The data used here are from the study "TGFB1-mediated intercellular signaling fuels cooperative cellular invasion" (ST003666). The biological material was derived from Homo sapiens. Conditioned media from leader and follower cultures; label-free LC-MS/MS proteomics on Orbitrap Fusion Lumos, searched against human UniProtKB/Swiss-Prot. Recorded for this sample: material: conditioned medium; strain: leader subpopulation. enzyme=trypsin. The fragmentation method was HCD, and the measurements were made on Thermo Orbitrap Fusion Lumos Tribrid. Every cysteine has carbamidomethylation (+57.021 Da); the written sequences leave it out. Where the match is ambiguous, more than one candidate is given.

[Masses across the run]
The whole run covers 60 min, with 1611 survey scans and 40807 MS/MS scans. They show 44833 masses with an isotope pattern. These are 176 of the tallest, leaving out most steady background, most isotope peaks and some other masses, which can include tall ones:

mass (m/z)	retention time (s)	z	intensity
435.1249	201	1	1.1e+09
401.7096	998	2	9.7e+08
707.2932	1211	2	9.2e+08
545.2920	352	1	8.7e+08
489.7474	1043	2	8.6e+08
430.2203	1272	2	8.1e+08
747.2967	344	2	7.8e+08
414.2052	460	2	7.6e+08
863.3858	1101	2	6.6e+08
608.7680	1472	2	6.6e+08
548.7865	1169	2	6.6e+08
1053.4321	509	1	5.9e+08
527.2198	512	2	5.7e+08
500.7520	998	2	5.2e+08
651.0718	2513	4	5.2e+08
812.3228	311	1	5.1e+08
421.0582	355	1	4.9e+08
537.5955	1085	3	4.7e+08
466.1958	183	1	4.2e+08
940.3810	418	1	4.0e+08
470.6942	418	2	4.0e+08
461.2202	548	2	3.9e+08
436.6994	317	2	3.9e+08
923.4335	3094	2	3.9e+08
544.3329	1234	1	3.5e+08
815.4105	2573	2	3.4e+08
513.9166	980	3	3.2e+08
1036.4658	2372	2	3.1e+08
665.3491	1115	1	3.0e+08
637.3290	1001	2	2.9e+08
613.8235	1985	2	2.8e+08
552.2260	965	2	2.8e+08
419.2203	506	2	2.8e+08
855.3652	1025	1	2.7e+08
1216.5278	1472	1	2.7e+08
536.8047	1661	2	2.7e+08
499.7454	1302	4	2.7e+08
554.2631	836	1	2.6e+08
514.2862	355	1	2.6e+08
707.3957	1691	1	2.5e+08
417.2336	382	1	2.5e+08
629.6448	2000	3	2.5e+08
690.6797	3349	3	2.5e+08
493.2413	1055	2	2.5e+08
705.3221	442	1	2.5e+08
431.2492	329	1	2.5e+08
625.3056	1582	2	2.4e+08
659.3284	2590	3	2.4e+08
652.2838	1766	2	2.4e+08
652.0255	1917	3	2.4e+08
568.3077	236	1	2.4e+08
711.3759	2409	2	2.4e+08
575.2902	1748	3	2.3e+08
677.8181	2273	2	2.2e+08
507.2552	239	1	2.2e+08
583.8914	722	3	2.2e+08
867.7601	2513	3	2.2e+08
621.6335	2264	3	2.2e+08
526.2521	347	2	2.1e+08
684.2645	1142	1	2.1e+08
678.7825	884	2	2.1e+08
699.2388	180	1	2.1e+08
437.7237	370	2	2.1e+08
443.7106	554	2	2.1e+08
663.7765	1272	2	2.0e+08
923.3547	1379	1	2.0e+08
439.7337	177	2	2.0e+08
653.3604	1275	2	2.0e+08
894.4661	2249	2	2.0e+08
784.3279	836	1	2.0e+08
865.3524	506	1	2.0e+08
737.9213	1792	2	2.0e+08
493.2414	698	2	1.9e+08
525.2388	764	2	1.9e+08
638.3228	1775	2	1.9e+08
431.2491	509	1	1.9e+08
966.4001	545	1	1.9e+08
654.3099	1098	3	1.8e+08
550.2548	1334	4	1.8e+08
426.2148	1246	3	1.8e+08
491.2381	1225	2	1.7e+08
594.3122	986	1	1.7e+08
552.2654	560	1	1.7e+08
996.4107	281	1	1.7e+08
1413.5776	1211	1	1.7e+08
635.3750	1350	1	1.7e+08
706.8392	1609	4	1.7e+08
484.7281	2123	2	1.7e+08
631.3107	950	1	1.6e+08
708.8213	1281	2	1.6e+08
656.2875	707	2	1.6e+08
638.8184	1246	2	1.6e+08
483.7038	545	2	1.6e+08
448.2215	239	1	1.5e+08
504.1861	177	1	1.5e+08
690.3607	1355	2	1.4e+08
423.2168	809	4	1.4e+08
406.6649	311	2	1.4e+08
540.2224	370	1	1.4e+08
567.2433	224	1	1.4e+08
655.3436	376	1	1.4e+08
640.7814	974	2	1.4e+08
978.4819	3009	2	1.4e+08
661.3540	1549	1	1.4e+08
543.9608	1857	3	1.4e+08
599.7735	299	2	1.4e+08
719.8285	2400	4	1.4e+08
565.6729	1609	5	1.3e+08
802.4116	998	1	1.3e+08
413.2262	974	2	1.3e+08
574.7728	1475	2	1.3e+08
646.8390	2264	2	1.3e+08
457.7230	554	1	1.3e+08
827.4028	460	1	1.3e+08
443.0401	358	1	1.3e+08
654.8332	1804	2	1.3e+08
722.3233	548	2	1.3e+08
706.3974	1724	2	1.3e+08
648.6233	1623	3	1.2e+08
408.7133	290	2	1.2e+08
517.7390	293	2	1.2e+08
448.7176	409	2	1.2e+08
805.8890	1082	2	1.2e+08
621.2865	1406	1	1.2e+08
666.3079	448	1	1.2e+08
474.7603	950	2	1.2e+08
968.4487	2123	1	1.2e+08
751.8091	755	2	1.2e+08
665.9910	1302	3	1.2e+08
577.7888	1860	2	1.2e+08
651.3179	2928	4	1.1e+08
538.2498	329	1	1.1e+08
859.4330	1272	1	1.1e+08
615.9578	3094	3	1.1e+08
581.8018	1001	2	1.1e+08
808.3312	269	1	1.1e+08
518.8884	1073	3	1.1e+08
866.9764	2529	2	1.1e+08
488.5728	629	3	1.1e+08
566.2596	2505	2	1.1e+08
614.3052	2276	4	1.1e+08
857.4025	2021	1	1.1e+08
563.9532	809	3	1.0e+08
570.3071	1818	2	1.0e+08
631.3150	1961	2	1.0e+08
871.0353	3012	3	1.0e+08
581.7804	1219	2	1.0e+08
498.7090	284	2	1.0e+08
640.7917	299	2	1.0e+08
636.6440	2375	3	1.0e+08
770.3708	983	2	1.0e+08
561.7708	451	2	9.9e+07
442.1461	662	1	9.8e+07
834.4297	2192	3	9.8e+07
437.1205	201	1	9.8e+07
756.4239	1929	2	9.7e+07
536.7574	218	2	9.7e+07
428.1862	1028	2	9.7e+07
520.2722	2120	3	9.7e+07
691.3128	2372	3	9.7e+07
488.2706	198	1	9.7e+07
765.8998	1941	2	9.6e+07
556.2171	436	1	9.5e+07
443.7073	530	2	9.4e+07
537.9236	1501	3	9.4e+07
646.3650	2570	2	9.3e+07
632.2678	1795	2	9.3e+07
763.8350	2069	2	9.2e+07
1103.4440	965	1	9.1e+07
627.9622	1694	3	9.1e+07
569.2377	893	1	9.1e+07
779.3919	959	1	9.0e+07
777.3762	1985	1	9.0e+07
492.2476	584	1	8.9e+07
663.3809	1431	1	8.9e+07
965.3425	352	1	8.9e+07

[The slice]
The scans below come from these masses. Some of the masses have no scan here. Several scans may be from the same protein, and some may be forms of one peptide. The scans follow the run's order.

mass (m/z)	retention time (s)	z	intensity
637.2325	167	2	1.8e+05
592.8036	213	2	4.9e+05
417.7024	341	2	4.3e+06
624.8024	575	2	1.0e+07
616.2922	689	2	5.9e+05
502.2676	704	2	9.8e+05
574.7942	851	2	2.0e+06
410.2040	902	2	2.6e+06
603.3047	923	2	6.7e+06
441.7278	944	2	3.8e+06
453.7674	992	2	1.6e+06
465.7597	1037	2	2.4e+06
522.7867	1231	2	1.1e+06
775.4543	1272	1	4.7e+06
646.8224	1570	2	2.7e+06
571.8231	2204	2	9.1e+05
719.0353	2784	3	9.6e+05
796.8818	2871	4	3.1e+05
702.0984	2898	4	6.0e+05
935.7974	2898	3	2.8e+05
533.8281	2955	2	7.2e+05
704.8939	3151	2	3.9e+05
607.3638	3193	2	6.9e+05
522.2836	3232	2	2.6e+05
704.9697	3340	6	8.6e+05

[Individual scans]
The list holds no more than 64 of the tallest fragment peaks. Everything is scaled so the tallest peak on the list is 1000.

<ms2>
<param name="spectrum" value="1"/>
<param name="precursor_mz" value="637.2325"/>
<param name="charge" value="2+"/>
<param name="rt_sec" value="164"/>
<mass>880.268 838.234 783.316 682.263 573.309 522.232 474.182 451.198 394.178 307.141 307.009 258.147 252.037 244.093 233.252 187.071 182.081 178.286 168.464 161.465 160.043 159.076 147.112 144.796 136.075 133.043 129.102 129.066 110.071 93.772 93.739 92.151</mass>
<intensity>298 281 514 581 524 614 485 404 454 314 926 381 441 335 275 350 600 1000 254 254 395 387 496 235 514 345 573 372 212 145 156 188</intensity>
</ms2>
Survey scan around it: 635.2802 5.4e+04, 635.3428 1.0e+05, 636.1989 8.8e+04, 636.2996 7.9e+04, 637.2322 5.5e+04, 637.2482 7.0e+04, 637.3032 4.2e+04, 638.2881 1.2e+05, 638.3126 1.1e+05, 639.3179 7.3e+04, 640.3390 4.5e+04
Peaks accounted for:
ion	m/z
y1 +K	147.112
y2 +C	307.141
y3 +S	394.178
y4 +G	451.198
y5 +A	522.232
y6 +C	682.263
y7 +T	783.316
b2 +AG	129.066
b3 +D	244.093
y1-18	129.102
imm(C(cam))	133.043
Likeliest peptide: AGDSCTCAGSCK - 99%
Source protein: Metallothionein-2 (MT2A, P02795)

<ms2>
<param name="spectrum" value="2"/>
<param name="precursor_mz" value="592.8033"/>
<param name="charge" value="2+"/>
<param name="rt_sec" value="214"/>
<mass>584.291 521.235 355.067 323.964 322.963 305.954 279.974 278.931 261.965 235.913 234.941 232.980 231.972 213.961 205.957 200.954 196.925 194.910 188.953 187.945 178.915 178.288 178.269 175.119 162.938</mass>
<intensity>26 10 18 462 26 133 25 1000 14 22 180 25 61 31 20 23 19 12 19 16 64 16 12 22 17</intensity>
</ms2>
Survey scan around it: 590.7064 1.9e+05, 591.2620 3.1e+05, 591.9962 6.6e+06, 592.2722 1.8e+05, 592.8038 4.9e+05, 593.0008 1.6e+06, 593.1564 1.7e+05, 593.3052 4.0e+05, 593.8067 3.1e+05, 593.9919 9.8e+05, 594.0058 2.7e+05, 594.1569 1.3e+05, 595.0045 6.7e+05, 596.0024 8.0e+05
Peaks accounted for:
ion	m/z
y1 +R	175.119
precursor-17^2	584.291
Likeliest peptide: RPEANEALER - 30%
Source protein: Chloride intracellular channel protein 4 (CLIC4, Q9Y696), if the peptide is right

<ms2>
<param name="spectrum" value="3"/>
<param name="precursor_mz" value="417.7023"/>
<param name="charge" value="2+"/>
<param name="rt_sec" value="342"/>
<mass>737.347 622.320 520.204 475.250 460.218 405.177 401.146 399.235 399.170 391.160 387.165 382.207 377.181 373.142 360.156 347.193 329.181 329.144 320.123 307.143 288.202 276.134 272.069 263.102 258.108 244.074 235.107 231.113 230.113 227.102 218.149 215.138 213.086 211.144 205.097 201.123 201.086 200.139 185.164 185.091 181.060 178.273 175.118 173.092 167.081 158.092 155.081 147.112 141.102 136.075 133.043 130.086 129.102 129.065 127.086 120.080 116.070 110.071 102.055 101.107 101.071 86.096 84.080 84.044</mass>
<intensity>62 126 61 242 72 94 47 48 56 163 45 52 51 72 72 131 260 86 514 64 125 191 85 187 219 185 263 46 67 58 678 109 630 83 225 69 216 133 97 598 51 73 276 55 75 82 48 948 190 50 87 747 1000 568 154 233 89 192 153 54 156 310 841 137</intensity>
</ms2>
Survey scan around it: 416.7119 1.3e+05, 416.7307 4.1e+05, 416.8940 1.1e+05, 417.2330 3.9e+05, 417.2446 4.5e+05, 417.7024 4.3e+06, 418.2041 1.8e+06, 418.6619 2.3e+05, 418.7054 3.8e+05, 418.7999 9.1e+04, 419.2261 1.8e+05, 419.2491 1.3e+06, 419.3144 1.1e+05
Peaks accounted for:
ion	m/z
y1 +K	147.112
y2 +A	218.149
y3 +E	347.193
y5 +GA	475.250
y6 +F	622.320
y7 +D	737.347
b2 +PD	213.086
b3 +F	360.156
y1-18	129.102
y1-17	130.086
y2-18	200.139
y2-17	201.123
y3-18	329.181
b4-18	399.170
a2	185.091
int. GAE	258.108
int. FGA	276.134
int. DFG	320.123
int. GAEA	329.144
int. DFGA	391.160
int. FGAE	405.177
imm(E-18)	84.044
imm(K-17)	84.080
imm(K)	101.107
imm(E)	102.055
imm(F)	120.080
Likeliest peptide: PDFGAEAK - 99%
Source protein: Serine protease 23 (PRSS23, O95084)

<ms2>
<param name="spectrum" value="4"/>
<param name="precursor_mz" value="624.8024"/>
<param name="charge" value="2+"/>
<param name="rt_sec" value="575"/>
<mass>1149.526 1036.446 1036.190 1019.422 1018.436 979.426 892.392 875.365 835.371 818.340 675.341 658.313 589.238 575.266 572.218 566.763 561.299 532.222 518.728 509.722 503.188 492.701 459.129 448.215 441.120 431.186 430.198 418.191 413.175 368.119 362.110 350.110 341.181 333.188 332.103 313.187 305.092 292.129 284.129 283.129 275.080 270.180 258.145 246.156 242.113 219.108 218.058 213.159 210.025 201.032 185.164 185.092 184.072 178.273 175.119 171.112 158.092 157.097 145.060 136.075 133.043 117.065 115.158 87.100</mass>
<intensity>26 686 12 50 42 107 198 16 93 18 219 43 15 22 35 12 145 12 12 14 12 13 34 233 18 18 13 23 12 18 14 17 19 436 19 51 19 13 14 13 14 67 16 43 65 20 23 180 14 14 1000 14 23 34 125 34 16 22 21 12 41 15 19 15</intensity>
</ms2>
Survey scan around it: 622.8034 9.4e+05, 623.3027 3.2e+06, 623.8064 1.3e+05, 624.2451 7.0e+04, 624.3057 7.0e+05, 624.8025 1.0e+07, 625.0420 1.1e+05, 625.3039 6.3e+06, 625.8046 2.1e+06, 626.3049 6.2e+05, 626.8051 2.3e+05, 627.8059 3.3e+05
Peaks accounted for:
ion	m/z
y1 +R	175.119
y2 +A	246.156
y3 +S	333.188
y4 +D	448.215
y5 +L	561.299
y6 +N	675.341
y7 +C	835.371
y7^2	418.191
y8 +G	892.392
y9 +S	979.426
y10 +G	1036.446
y10^2	518.728
y11 +I	1149.526
y11^2	575.266
b2 +VI	213.159
b3 +G	270.180
y1-17	158.092
y4-17	431.186
y6-17	658.313
y7-17	818.340
y8-17	875.365
y10-18	1018.436
y10-17	1019.422
y10-18^2	509.722
a2	185.164
int. GS-28	117.065
int. GS	145.060
int. IG	171.112
int. GC	218.058
int. IGS	258.145
int. CN	275.080
int. SGC	305.092
int. GCN	332.103
int. GSGC	362.110
int. CNLD	503.188
imm(C(cam))	133.043
Likeliest peptide: VIGSGCNLDSAR - 99%
Source protein: L-lactate dehydrogenase A chain (LDHA, P00338) (or a close relative)

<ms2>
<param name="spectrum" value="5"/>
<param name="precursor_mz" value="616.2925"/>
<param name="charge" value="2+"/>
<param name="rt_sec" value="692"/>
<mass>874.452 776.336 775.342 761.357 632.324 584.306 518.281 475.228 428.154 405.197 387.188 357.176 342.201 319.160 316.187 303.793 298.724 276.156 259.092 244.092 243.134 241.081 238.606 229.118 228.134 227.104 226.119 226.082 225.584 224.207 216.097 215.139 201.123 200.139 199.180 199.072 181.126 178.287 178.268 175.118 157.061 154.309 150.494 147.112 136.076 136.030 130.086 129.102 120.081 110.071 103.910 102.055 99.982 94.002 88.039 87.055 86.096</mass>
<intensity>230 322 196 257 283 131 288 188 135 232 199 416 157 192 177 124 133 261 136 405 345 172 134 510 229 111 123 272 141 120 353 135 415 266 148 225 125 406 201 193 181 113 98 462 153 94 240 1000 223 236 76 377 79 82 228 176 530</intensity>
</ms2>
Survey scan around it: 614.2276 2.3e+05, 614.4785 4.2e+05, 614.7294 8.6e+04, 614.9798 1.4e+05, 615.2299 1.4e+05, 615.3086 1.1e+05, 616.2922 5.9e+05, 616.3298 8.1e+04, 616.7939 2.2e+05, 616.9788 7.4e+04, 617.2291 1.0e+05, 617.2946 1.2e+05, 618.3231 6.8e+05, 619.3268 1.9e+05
Peaks accounted for:
ion	m/z
y1 +K	147.112
y2 +E	276.156
y3 +E	405.197
y4 +L	518.281
y5 +N	632.324
y7 +LE	874.452
b2 +NE	244.092
y1-18	129.102
y1-17	130.086
y3-18	387.188
b2-18	226.082
a1	87.055
a2	216.097
int. ENL	357.176
imm(L/I)	86.096
imm(E)	102.055
Likeliest peptide: NENLENLEEK - 99%
Source protein: Glycoprotein integral membrane protein 1 (GINM1, Q9NU53)

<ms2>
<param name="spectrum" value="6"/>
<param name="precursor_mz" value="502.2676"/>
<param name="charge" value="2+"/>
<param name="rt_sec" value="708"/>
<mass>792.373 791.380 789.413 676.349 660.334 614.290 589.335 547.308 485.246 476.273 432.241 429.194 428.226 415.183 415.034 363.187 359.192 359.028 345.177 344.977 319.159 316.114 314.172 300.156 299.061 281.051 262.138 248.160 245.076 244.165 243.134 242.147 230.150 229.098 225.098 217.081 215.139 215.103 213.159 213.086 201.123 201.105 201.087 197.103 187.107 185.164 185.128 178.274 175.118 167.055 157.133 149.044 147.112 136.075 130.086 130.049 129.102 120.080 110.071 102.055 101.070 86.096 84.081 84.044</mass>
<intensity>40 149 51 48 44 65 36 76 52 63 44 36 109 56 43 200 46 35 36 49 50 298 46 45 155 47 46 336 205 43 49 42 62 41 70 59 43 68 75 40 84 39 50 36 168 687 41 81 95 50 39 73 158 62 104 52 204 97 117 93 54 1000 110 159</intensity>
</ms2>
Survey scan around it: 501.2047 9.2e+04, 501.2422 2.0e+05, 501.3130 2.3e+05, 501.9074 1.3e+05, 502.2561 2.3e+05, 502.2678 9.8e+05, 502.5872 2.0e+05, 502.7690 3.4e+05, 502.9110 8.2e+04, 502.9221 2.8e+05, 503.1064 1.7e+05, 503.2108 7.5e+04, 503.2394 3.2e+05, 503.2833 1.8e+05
Peaks accounted for:
ion	m/z
y1 +K	147.112
y2 +T	248.160
y3 +D	363.187
y4 +I	476.273
y5 +A	547.308
y6 +E	676.349
y7 +D	791.380
b2 +LV	213.159
y1-18	129.102
y1-17	130.086
y2-18	230.150
y3-18	345.177
a2	185.164
int. AI-28	157.133
int. AI	185.128
int. VD-28	187.107
int. EA	201.087
int. VD	215.103
int. DT	217.081
int. DE	245.076
int. AID	300.156
int. EAI	314.172
int. DEA	316.114
int. VDEA	415.183
imm(E-18)	84.044
imm(K-17)	84.081
imm(L/I)	86.096
imm(E)	102.055
Likeliest peptide: LVDEAIDTK - 99%
Source protein: Vinculin (VCL, P18206)

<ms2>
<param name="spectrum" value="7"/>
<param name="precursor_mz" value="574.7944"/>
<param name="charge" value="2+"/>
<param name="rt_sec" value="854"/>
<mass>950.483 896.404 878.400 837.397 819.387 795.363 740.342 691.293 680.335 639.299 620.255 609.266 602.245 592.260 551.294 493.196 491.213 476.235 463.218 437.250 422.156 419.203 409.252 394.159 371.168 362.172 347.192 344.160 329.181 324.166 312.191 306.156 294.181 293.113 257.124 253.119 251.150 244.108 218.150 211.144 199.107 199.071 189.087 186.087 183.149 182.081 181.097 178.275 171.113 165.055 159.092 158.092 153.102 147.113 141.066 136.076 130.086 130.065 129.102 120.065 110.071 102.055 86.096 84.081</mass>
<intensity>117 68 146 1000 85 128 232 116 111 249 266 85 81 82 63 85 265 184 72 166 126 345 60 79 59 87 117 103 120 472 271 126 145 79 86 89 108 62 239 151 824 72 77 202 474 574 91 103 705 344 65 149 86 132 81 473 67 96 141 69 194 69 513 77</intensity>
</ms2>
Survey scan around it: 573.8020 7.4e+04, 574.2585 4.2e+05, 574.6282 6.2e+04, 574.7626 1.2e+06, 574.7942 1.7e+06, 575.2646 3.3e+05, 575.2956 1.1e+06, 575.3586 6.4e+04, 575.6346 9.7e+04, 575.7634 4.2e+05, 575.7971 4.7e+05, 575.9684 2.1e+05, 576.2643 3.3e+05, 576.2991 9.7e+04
Peaks accounted for:
ion	m/z
y1 +K	147.113
y2 +A	218.150
y3 +E	347.192
y4 +E	476.235
y5 +Y	639.299
y6 +T	740.342
y7 +P	837.397
y7^2	419.203
y8 +L	950.483
b2 +TP	199.107
b3 +L	312.191
y1-18	129.102
y1-17	130.086
y3-18	329.181
y7-18	819.387
b2-18	181.097
b3-18	294.181
a2	171.113
int. PL-28	183.149
int. PL	211.144
int. YE	293.113
int. PTY-18	344.160
int. PTY	362.172
int. TYE	394.159
int. YEE	422.156
int. PTYE	491.213
int. YEEA	493.196
int. PTYEE	620.255
int. PTYEEA	691.293
imm(K-17)	84.081
imm(L/I)	86.096
imm(E)	102.055
imm(Y)	136.076
Likeliest peptide: TPLPTYEEAK - 99%
Source protein: Serine protease 23 (PRSS23, O95084)

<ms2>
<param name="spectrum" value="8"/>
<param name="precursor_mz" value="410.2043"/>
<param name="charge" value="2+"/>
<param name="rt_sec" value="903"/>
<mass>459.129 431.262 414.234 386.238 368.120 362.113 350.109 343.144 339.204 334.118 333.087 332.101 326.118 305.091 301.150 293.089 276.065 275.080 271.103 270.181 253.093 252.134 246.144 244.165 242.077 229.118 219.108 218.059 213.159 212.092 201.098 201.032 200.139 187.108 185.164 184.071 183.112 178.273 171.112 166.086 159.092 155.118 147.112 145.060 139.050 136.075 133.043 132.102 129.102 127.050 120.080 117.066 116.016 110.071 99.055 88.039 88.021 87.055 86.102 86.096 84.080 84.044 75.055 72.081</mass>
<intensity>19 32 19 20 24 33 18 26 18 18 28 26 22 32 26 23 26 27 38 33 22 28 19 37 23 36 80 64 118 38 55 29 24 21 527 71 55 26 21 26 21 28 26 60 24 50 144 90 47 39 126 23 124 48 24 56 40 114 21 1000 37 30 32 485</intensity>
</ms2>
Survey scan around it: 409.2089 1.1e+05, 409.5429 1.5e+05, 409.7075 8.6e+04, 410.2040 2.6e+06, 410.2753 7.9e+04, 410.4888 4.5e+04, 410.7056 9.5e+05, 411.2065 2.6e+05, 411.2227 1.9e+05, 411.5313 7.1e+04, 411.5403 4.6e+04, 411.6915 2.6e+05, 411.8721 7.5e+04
Peaks accounted for:
ion	m/z
y1 +L	132.102
y2 +N	246.144
b2 +VI	213.159
b3 +G	270.181
b5 +SG	414.234
y2-17	229.118
b4-18	339.204
a2	185.164
a5	386.238
int. GS-28	117.066
int. GS-18	127.050
int. GS	145.060
int. IG	171.112
int. GC	218.059
int. CN	275.080
int. SGC	305.091
int. GCN	332.101
int. GSGC	362.113
imm(V)	72.081
imm(L/I)	86.096
imm(N)	87.055
imm(C(cam))	133.043
Likeliest peptide: VIGSGCNL - 35%
Source protein: L-lactate dehydrogenase A chain (LDHA, P00338) (or a close relative), if the peptide is right

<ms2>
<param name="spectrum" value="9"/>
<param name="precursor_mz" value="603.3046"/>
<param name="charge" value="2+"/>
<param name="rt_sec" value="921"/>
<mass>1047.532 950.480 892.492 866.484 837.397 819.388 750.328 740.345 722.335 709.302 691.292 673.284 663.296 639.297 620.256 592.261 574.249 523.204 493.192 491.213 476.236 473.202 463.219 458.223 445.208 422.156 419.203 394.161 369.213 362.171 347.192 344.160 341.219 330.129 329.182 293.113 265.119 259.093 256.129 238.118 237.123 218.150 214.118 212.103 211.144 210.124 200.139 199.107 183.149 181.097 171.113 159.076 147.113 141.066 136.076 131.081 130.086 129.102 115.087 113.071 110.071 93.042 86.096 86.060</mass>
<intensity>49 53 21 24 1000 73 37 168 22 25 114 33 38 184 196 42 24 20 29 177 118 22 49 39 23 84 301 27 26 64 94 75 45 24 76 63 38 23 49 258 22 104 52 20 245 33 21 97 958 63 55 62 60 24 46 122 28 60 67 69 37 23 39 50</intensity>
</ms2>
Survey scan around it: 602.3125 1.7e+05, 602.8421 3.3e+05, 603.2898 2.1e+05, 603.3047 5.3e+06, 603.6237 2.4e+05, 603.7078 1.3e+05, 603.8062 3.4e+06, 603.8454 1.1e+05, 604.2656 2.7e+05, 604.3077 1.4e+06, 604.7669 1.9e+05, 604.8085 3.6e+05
Compared with scan 7, the neutral mass is about 57.02 Da heavier. Recurring here: that scan's y2, y3, y4, y5, y6, y7, y7^2 and y8. Moved by the same mass: scan 7's b2 to 256.129 (b3 here), b3 to 369.213 (b4 here).
Peaks accounted for:
ion	m/z
y1 +K	147.113
y2 +A	218.150
y3 +E	347.192
y4 +E	476.236
y5 +Y	639.297
y6 +T	740.345
y7 +P	837.397
y7^2	419.203
y8 +L	950.480
y9 +P	1047.532
b2 +GT	159.076
b3 +P	256.129
b4 +L	369.213
y1-18	129.102
y1-17	130.086
y2-18	200.139
y3-18	329.182
y4-18	458.223
y6-18	722.335
y7-18	819.388
b2-18	141.066
b3-18	238.118
a2	131.081
a4	341.219
int. TP-28	171.113
int. TP-18	181.097
int. PL-28	183.149
int. TP	199.107
int. PL	211.144
int. TY-28	237.123
int. EE	259.093
int. TY	265.119
int. YE	293.113
int. EEA	330.129
int. PTY-18	344.160
int. PTY	362.171
int. TYE	394.161
int. YEE	422.156
int. PTYE	491.213
int. YEEA	493.192
int. TYEE	523.204
int. PTYEE	620.256
int. PTYEEA	691.292
imm(L/I)	86.096
imm(Y)	136.076
Likeliest peptide: GTPLPTYEEAK - 99%
Source protein: Serine protease 23 (PRSS23, O95084)

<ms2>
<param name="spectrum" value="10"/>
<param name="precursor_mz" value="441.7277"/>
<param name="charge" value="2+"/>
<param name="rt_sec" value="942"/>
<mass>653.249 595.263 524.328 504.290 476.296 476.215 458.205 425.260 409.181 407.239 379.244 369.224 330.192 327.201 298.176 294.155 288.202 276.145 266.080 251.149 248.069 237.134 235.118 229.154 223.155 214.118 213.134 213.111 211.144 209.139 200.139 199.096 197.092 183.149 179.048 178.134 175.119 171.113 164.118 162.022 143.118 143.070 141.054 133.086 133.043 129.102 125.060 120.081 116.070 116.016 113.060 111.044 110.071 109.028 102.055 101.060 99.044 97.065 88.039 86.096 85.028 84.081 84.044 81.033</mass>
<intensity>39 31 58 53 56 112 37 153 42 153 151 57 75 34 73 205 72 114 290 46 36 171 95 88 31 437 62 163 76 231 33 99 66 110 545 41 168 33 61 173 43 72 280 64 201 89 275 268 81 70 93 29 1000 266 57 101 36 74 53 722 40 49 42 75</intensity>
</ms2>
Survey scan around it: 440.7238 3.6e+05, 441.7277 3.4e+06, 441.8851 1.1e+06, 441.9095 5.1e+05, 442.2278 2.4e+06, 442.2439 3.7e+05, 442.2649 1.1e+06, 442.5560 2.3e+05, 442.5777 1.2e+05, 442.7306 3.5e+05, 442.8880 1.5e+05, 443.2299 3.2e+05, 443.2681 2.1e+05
Peaks accounted for:
ion	m/z
y1 +C	179.048
y2 +S	266.080
y4 +PL	476.215
b2 +LG	171.113
b4 +VH	407.239
b5 +P	504.290
y2-18	248.069
y4-18	458.205
y5-18	595.263
a2	143.118
a4	379.244
a5	476.296
int. GVH	294.155
int. PLS	298.176
imm(L/I)	86.096
imm(H)	110.071
imm(C(cam))	133.043
Likeliest peptide: LGVHPLSC - 98%
Source protein: L-lactate dehydrogenase A chain (LDHA, P00338)

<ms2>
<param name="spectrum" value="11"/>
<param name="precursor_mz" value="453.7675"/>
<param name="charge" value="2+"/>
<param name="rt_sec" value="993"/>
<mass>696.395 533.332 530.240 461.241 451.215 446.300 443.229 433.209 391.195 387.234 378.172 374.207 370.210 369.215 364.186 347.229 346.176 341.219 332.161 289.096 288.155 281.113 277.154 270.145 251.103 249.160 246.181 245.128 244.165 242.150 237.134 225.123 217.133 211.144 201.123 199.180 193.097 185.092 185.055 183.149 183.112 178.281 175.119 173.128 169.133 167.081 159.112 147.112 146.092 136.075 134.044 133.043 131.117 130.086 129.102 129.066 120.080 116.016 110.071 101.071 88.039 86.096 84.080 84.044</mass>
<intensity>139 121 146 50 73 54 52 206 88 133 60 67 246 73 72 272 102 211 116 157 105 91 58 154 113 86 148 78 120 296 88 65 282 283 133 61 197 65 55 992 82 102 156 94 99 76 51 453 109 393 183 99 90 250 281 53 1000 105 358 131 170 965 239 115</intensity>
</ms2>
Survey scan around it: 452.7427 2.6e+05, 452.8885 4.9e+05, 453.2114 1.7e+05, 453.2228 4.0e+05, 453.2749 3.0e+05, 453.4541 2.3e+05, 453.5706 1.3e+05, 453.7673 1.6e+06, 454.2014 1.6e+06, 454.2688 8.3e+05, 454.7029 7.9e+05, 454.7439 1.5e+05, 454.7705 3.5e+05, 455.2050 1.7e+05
Peaks accounted for:
ion	m/z
y1 +K	147.112
y2 +V	246.181
y3 +T	347.229
y4 +V	446.300
y5 +S	533.332
y6 +Y	696.395
b2 +PL	211.144
b3 +Y	374.207
b4 +S	461.241
y1-18	129.102
y1-17	130.086
b4-18	443.229
a2	183.149
int. SVT-18	270.145
int. SVT	288.155
int. LYS-18	346.176
int. LYS	364.186
imm(K-17)	84.080
imm(L/I)	86.096
imm(Y)	136.075
Likeliest peptide: PLYSVTVK - 99%
Source protein: Ubiquitin carboxyl-terminal hydrolase 14 (USP14, P54578)

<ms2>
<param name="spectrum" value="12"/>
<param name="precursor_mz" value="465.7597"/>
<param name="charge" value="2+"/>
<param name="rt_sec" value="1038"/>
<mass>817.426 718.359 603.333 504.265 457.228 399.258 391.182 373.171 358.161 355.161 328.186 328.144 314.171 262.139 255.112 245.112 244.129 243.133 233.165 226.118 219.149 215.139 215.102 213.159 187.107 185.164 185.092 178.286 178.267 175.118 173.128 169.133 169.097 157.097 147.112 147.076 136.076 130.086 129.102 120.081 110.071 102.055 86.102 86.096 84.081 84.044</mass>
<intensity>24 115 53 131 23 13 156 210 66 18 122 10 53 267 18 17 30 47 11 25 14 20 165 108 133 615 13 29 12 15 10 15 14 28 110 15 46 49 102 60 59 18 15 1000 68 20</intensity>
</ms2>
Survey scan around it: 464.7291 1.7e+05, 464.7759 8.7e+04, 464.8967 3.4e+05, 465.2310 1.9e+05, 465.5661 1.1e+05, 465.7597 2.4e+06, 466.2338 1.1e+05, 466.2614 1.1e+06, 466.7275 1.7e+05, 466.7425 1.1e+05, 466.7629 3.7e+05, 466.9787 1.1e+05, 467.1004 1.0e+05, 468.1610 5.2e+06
Peaks accounted for:
ion	m/z
y1 +K	147.112
y2 +D	262.139
y3 +E	391.182
y4 +L	504.265
y5 +V	603.333
y6 +D	718.359
y7 +V	817.426
b2 +LV	213.159
b3 +D	328.186
y1-18	129.102
y1-17	130.086
y2-18	244.129
y2-17	245.112
y3-18	373.171
a2	185.164
int. VD-28	187.107
int. VD	215.102
int. LE-28	215.139
int. LE	243.133
int. VDV	314.171
int. LED	358.161
int. DVLE	457.228
imm(E-18)	84.044
imm(K-17)	84.081
imm(L/I)	86.096
imm(E)	102.055
Likeliest peptide: LVDVLEDK - 50% / LVDVIEDK - 50%
These differ only by I and L, which have the same mass.
Source protein: L-lactate dehydrogenase A chain (LDHA, P00338) (or a close relative)

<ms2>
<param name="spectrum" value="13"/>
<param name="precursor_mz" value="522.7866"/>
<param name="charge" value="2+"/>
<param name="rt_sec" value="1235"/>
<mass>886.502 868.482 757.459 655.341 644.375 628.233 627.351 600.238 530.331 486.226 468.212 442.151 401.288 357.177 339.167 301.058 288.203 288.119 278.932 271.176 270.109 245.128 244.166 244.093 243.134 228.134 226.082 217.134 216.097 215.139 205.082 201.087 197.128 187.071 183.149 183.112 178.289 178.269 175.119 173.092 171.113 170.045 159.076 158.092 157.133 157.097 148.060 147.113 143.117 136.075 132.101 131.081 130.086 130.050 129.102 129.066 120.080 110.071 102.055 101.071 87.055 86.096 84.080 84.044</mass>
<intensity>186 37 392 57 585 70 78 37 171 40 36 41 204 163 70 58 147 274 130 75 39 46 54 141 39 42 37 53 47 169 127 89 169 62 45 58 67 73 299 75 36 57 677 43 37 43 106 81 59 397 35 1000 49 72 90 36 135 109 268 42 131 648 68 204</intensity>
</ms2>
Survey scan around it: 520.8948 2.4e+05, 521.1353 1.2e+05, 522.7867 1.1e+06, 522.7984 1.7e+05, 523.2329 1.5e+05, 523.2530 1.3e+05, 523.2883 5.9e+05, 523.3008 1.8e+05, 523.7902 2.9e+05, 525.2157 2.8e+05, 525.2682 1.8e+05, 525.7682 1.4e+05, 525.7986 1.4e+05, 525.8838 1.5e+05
Peaks accounted for:
ion	m/z
y1 +R	175.119
y2 +I	288.203
y3 +I	401.288
y4 +E	530.331
y5 +N	644.375
y6 +I	757.459
y7 +E	886.502
b2 +SA	159.076
b3 +E	288.119
y1-17	158.092
y2-17	271.176
y5-17	627.351
y7-18	868.482
b3-18	270.109
a2	131.081
int. AE-28	173.092
int. AE	201.087
int. EI-28	215.139
int. NE-28	216.097
int. NE-18	226.082
int. IN	228.134
int. EI	243.134
int. NE	244.093
int. EIN-18	339.167
int. EIN	357.177
imm(E-18)	84.044
imm(L/I)	86.096
imm(N)	87.055
imm(E)	102.055
Likeliest peptide: SAEINEIIR - 99%
Source protein: Vinculin (VCL, P18206)

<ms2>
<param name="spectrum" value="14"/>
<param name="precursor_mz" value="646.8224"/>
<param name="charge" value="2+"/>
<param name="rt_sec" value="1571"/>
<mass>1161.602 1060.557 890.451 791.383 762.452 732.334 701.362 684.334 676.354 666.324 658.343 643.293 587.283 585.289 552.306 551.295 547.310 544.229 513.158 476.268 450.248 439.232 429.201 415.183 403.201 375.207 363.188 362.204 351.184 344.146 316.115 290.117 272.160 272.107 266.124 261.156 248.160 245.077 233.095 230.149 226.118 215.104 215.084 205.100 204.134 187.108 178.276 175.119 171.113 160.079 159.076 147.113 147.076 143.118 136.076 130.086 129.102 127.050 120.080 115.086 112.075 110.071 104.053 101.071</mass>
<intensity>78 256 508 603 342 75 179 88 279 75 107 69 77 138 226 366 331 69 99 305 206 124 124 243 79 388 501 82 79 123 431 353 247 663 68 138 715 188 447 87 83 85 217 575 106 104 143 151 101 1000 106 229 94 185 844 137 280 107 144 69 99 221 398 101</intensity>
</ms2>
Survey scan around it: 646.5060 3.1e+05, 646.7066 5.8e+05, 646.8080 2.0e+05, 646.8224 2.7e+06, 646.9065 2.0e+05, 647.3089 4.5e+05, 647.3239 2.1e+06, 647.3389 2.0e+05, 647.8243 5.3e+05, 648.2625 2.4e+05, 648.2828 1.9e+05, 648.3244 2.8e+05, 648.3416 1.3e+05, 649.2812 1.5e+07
Compared with scan 6, this peptide measures about 289.11 Da heavier. Shared peaks include that scan's y1, y2, y3, y4, y5, y6 and y7.
Peaks accounted for:
ion	m/z
y1 +K	147.113
y2 +T	248.160
y3 +D	363.188
y4 +I	476.268
y5 +A	547.310
y6 +E	676.354
y7 +D	791.383
y8 +V	890.451
y10 +GL	1060.557
y11 +T	1161.602
b2 +MT	233.095
b3 +G	290.117
b4 +L	403.201
y1-18	129.102
y1-17	130.086
y2-18	230.149
y6-18	658.343
b2-18	215.084
b3-18	272.107
a2	205.100
a4	375.207
int. GL-28	143.118
int. TG	159.076
int. GL	171.113
int. VD-28	187.108
int. VD	215.104
int. DE	245.077
int. TGL	272.160
int. DEA	316.115
int. VDE	344.146
int. VDEA	415.183
int. DEAI	429.201
imm(M)	104.053
Likeliest peptide: MTGLVDEAIDTK - 99%
Source protein: Vinculin (VCL, P18206)

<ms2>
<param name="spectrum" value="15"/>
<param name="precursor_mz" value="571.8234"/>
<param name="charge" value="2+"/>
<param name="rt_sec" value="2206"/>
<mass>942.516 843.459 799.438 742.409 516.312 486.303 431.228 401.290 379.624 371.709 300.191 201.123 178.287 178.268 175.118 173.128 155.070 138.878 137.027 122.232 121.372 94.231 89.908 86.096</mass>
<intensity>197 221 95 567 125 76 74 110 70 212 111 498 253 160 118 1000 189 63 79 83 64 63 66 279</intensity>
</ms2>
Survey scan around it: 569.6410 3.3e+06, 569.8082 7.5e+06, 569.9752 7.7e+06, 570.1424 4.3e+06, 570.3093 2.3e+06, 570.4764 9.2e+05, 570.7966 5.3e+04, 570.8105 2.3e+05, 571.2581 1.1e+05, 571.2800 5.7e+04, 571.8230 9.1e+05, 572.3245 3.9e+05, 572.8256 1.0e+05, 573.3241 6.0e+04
Peaks accounted for:
ion	m/z
y1 +R	175.118
y3 +IL	401.290
y4 +D	516.312
y6 +PE	742.409
y6^2	371.709
y7 +T	843.459
y8 +V	942.516
b2 +SI	201.123
b3 +V	300.191
a2	173.128
imm(L/I)	86.096
Likeliest peptide: SIVTPEDILR - 99%
Source protein: Ubiquitin carboxyl-terminal hydrolase 14 (USP14, P54578)

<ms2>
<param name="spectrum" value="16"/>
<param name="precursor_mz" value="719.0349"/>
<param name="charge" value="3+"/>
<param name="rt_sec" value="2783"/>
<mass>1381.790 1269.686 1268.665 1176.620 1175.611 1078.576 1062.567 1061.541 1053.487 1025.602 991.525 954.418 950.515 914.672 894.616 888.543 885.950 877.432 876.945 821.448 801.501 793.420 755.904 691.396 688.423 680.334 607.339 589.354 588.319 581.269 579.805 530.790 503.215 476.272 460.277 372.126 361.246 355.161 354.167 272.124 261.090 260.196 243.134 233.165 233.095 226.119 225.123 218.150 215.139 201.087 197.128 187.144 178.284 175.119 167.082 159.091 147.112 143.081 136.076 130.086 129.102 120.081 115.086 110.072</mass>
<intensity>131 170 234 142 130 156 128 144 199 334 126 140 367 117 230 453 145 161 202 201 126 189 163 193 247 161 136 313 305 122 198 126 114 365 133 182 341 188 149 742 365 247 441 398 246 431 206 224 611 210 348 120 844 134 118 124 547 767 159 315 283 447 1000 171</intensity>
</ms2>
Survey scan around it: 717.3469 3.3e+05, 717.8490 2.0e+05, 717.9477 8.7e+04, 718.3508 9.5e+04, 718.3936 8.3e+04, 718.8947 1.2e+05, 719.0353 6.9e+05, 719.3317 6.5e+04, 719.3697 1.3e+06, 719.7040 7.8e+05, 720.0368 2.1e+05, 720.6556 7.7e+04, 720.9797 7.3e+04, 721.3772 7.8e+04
Peaks accounted for:
ion	m/z
y1 +K	147.112
y2 +L	260.196
y3 +T	361.246
y4 +D	476.272
y5 +I	589.354
y6 +V	688.423
y7 +L	801.501
y8 +S	888.543
y9 +H	1025.602
y11 +NE	1268.665
y12 +L	1381.790
y12^2	691.396
y13^2 +E	755.904
y15^2 +EM	885.950
b2 +AA	143.081
b3 +E	272.124
y1-18	129.102
y1-17	130.086
y15-18^2	876.945
y15-17^2	877.432
a2	115.086
int. TL-28	187.144
int. TL-18	197.128
int. AE	201.087
int. TL	215.139
int. EL-18	225.123
int. EM-28	233.095
int. EL	243.134
int. EM	261.090
int. ELEM	503.215
imm(H)	110.072
Likeliest peptide: AAELEMELNEHSLVIDTLK - 99%
Source protein: Prefoldin subunit 2 (PFDN2, Q9UHV9)

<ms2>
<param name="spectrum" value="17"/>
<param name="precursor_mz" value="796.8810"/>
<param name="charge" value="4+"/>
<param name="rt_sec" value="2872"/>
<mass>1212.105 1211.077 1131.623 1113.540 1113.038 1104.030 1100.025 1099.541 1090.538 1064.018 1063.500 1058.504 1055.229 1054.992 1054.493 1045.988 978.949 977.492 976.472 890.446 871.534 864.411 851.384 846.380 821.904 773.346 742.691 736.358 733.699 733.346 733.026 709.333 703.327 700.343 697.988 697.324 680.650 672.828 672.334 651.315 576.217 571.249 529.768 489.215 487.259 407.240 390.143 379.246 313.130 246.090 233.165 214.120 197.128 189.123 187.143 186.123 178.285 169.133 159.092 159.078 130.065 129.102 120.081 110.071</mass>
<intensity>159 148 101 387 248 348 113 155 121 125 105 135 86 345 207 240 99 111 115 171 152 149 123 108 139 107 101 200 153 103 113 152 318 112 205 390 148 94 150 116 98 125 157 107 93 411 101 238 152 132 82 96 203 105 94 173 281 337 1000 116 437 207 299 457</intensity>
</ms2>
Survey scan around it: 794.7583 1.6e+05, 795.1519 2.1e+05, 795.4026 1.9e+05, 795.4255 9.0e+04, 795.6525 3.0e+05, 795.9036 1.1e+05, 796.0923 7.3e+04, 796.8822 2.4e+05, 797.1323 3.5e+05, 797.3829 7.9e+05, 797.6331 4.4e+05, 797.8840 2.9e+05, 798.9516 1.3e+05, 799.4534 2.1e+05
Peaks accounted for:
ion	m/z
y2 +VA	189.123
y20^2	1064.018
b4	407.240
b10	1058.504
b10^2	529.768
b12^2 +WV	672.334
b15^2 +LGE	821.904
b16^2 +H	890.446
b18^2 +GD	976.472
b18^3	651.315
b20^2 +SS	1063.500
b20^3	709.333
b21^2 +V	1113.038
b23^2 +PV	1211.077
y8-17	846.380
y20-18^2	1054.992
b20-18^2	1054.493
b21-18^2	1104.030
a4	379.246
int. SGMN	390.143
imm(H)	110.071
imm(W)	159.092
b21^2 isotope	1113.540
Likeliest peptide: LGVHPLSCHGWVLGEHGDSSVPVWSGMNVA - 90%
Source protein: L-lactate dehydrogenase A chain (LDHA, P00338)

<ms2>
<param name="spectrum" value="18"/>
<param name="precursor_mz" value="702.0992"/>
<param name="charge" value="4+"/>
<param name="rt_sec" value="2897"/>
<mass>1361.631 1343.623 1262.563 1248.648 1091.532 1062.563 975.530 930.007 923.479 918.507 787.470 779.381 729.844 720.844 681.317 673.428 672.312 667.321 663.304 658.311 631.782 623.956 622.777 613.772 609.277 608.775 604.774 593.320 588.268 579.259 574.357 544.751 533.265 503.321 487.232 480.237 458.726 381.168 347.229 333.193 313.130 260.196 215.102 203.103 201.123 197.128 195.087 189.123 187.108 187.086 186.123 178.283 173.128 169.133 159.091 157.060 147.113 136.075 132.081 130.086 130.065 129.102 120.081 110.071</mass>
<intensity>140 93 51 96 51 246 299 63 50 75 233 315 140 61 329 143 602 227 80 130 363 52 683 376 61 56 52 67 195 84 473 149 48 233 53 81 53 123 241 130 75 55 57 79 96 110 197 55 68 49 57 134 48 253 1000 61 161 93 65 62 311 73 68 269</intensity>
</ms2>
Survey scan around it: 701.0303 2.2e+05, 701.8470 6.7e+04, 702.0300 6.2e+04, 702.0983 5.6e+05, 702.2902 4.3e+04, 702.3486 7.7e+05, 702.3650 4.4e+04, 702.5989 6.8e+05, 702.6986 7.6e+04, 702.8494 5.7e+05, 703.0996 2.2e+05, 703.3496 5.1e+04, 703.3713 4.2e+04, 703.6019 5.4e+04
Peaks accounted for:
ion	m/z
y1 +K	147.113
y2 +L	260.196
y3 +S	347.229
y5 +GV	503.321
y6 +A	574.357
y7 +V	673.428
y8 +N	787.470
y9 +M	918.507
y10 +G	975.530
y11 +S	1062.563
y12 +W	1248.648
b2 +HG	195.087
b3 +W	381.168
b4 +V	480.237
b5 +L	593.320
b7 +GE	779.381
b8^2 +H	458.726
b9^2 +G	487.232
b10^2 +D	544.751
b11^2 +S	588.268
b12 +S	1262.563
b12^2	631.782
b13 +V	1361.631
b13^2	681.317
b14^2 +P	729.844
y1-18	129.102
y1-17	130.086
b11-18^2	579.259
b12-18^2	622.777
b13-18	1343.623
b13-18^2	672.312
b14-18^2	720.844
int. VP-28	169.133
int. SL-28	173.128
int. SV	187.108
int. VP	197.128
int. SL	201.123
imm(H)	110.071
imm(W)	159.091
Likeliest peptide: HGWVLGEHGDSSVPVWSGMNVAGVSLK - 99%
Source protein: L-lactate dehydrogenase A chain (LDHA, P00338)

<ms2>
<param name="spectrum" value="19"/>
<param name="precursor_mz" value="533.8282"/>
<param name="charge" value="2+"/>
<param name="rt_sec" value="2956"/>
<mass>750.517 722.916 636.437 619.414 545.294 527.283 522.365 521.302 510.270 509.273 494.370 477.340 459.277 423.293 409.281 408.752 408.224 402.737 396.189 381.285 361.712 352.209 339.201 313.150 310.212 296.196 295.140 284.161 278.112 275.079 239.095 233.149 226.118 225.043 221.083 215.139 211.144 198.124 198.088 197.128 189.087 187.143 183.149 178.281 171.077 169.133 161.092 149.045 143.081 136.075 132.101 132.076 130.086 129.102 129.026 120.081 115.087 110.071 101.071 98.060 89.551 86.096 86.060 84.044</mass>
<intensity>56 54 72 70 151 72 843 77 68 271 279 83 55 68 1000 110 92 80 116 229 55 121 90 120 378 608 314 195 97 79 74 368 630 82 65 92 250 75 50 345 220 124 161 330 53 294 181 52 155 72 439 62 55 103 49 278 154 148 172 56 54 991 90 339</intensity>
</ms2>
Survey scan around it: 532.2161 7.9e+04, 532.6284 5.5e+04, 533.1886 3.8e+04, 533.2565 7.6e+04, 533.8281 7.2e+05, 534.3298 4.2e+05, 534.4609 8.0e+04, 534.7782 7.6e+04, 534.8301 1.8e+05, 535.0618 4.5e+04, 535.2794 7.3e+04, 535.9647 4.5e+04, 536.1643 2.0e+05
Peaks accounted for:
ion	m/z
y1 +L	132.101
y2 +T	233.149
y5 +PQS	545.294
b2 +LP	211.144
b3 +V	310.212
b4 +V	409.281
b5 +L	522.365
b6 +P	619.414
y2-18	215.139
y5-18	527.283
a2	183.149
a4	381.285
a5	494.370
int. PQS-18	295.140
int. PVV	296.196
int. PQS	313.150
int. LPQ	339.201
imm(Q-17)	84.044
imm(L/I)	86.096
imm(Q)	101.071
Likeliest peptide: LPVVLPQSTL - 99%
Source protein: Serine protease 23 (PRSS23, O95084)

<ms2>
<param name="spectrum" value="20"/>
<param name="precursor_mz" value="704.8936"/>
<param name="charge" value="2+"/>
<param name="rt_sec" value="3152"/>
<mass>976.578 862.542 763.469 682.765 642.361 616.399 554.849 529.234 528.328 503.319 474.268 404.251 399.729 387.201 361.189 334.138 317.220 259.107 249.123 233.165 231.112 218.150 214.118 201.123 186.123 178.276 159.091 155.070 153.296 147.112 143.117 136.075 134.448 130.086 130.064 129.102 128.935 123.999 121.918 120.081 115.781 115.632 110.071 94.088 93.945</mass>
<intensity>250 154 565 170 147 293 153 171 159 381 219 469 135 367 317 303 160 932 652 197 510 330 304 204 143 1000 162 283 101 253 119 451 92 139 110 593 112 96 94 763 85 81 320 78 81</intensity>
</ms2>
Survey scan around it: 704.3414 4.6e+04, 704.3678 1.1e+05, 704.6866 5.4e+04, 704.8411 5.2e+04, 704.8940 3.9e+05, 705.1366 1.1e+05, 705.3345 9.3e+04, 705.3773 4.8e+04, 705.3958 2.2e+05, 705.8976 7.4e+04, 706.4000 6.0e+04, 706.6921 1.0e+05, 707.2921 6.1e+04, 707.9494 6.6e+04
Peaks accounted for:
ion	m/z
y1 +K	147.112
y2 +A	218.150
y3 +V	317.220
y4 +S	404.251
y5 +V	503.319
y6 +I	616.399
y7 +F	763.469
y8 +V	862.542
y9 +N	976.578
b3 +EFG	334.138
y1-18	129.102
y1-17	130.086
y2-17	201.123
b2-18	259.107
b5-18	529.234
a2	249.123
int. VN-28	186.123
int. VN	214.118
int. NVF	361.189
int. NVFI	474.268
imm(F)	120.081
Likeliest peptide: EFGVNVFIVSVAK - 99%
Source protein: Cochlin (COCH, O43405)

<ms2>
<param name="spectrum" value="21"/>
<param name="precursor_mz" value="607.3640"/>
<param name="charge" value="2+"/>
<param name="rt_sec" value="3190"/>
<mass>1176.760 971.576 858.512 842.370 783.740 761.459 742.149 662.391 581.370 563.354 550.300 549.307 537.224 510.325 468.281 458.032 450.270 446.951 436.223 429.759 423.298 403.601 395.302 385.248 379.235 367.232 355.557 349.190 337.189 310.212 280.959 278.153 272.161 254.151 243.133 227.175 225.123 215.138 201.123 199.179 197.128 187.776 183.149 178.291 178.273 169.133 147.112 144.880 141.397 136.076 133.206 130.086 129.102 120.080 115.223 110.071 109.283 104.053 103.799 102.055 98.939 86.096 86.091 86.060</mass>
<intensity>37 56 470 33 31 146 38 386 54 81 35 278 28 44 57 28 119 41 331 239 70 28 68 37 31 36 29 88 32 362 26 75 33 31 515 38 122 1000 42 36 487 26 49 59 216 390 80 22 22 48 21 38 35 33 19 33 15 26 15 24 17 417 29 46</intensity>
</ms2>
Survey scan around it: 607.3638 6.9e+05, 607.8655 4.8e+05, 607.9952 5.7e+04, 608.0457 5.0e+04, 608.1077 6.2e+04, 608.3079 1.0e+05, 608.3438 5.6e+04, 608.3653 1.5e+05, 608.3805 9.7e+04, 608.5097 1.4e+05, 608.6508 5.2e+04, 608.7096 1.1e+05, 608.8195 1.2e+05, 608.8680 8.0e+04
Peaks accounted for:
ion	m/z
y1 +K	147.112
y2 +M	278.153
y3 +A	349.190
y4 +S	436.223
y5 +I	549.307
y6 +L	662.391
y7 +V	761.459
y8 +P	858.512
y8^2	429.759
b2 +EL	243.133
y1-18	129.102
y1-17	130.086
b2-18	225.123
a1	102.055
a2	215.138
int. PV-28	169.133
int. PV	197.128
int. LL-28	199.179
int. IS	201.123
int. LL	227.175
int. ISA-18	254.151
int. ISA	272.161
int. LPV	310.212
int. LISA	385.248
int. LLPV	423.298
int. PVLIS	510.325
int. PVLISA	581.370
imm(L/I)	86.096
imm(M)	104.053
Likeliest peptide: ELLPVLISAMK - 99%
Source protein: Vinculin (VCL, P18206)

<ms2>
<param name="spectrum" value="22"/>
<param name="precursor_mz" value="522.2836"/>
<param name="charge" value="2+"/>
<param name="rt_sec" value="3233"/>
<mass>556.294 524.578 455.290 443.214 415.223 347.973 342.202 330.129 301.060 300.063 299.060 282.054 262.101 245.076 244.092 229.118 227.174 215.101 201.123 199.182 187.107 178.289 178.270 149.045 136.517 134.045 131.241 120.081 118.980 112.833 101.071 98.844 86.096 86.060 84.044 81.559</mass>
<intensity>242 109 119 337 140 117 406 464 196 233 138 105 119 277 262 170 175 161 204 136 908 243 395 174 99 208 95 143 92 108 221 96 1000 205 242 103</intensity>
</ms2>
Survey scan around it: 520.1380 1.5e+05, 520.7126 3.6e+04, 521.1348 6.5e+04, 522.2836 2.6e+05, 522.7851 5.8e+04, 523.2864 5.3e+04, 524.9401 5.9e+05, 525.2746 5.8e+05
Peaks accounted for:
ion	m/z
y1 +D	134.045
y2 +Q	262.101
b2 +DV	215.101
b3 +D	330.129
b4 +I	443.214
b5 +I	556.294
y2-18	244.092
y2-17	245.076
a2	187.107
int. II-28	199.182
int. DI-28	201.123
int. II	227.174
int. DI	229.118
int. DII	342.202
imm(Q-17)	84.044
imm(L/I)	86.096
imm(Q)	101.071
Likeliest peptide: DVDIILLQD - 99%
Source protein: Costars family protein ABRACL (ABRACL, Q9P1F3)

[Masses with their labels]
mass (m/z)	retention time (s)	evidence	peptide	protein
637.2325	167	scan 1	AGDSCTCAGSCK	MT2A
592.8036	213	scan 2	RPEANEALER (only a guess)	CLIC4, if the peptide is right
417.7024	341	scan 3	PDFGAEAK	PRSS23
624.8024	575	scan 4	VIGSGCNLDSAR	LDHA (or a close relative)
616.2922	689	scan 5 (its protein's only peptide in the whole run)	NENLENLEEK	GINM1 (rests on one peptide)
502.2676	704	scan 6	LVDEAIDTK	VCL
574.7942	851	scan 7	TPLPTYEEAK	PRSS23
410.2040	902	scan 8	VIGSGCNL (only a guess)	LDHA (or a close relative), if the peptide is right
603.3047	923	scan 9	GTPLPTYEEAK	PRSS23
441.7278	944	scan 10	LGVHPLSC	LDHA
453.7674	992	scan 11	PLYSVTVK	USP14
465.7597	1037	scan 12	LVDVLEDK (I or L uncertain)	LDHA (or a close relative)
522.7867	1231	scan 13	SAEINEIIR	VCL
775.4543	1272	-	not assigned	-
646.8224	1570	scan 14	MTGLVDEAIDTK	VCL
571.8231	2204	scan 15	SIVTPEDILR	USP14
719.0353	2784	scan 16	AAELEMELNEHSLVIDTLK	PFDN2
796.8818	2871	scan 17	LGVHPLSCHGWVLGEHGDSSVPVWSGMNVA	LDHA
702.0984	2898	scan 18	HGWVLGEHGDSSVPVWSGMNVAGVSLK	LDHA
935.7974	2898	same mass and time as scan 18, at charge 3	HGWVLGEHGDSSVPVWSGMNVAGVSLK	LDHA
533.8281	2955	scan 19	LPVVLPQSTL	PRSS23
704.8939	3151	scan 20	EFGVNVFIVSVAK	COCH
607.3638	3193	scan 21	ELLPVLISAMK	VCL
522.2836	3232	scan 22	DVDIILLQD	ABRACL
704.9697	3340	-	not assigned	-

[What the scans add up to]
- Scans 3, 7, 9 and 19: 4 peptides of Serine protease 23 (PRSS23, O95084). These scans cover residues 37-46, 51-58 and 72-82 of its 383 residues.
- Scans 4, 10, 12, 17 and 18: 5 peptides of L-lactate dehydrogenase A chain (LDHA, P00338). These scans cover residues 50-57, 158-169 and 178-212 of its 332 residues. 2 of the peptides could also come from a close relative. Scan 8 may belong here too.
- Scans 6, 13, 14 and 21: 4 peptides of Vinculin (VCL, P18206). These scans cover residues 200-210, 238-246 and 709-720 of its 1134 residues.
- Scans 11 and 15: 2 peptides of Ubiquitin carboxyl-terminal hydrolase 14 (USP14, P54578). These scans cover residues 2-9 and 456-465 of its 494 residues.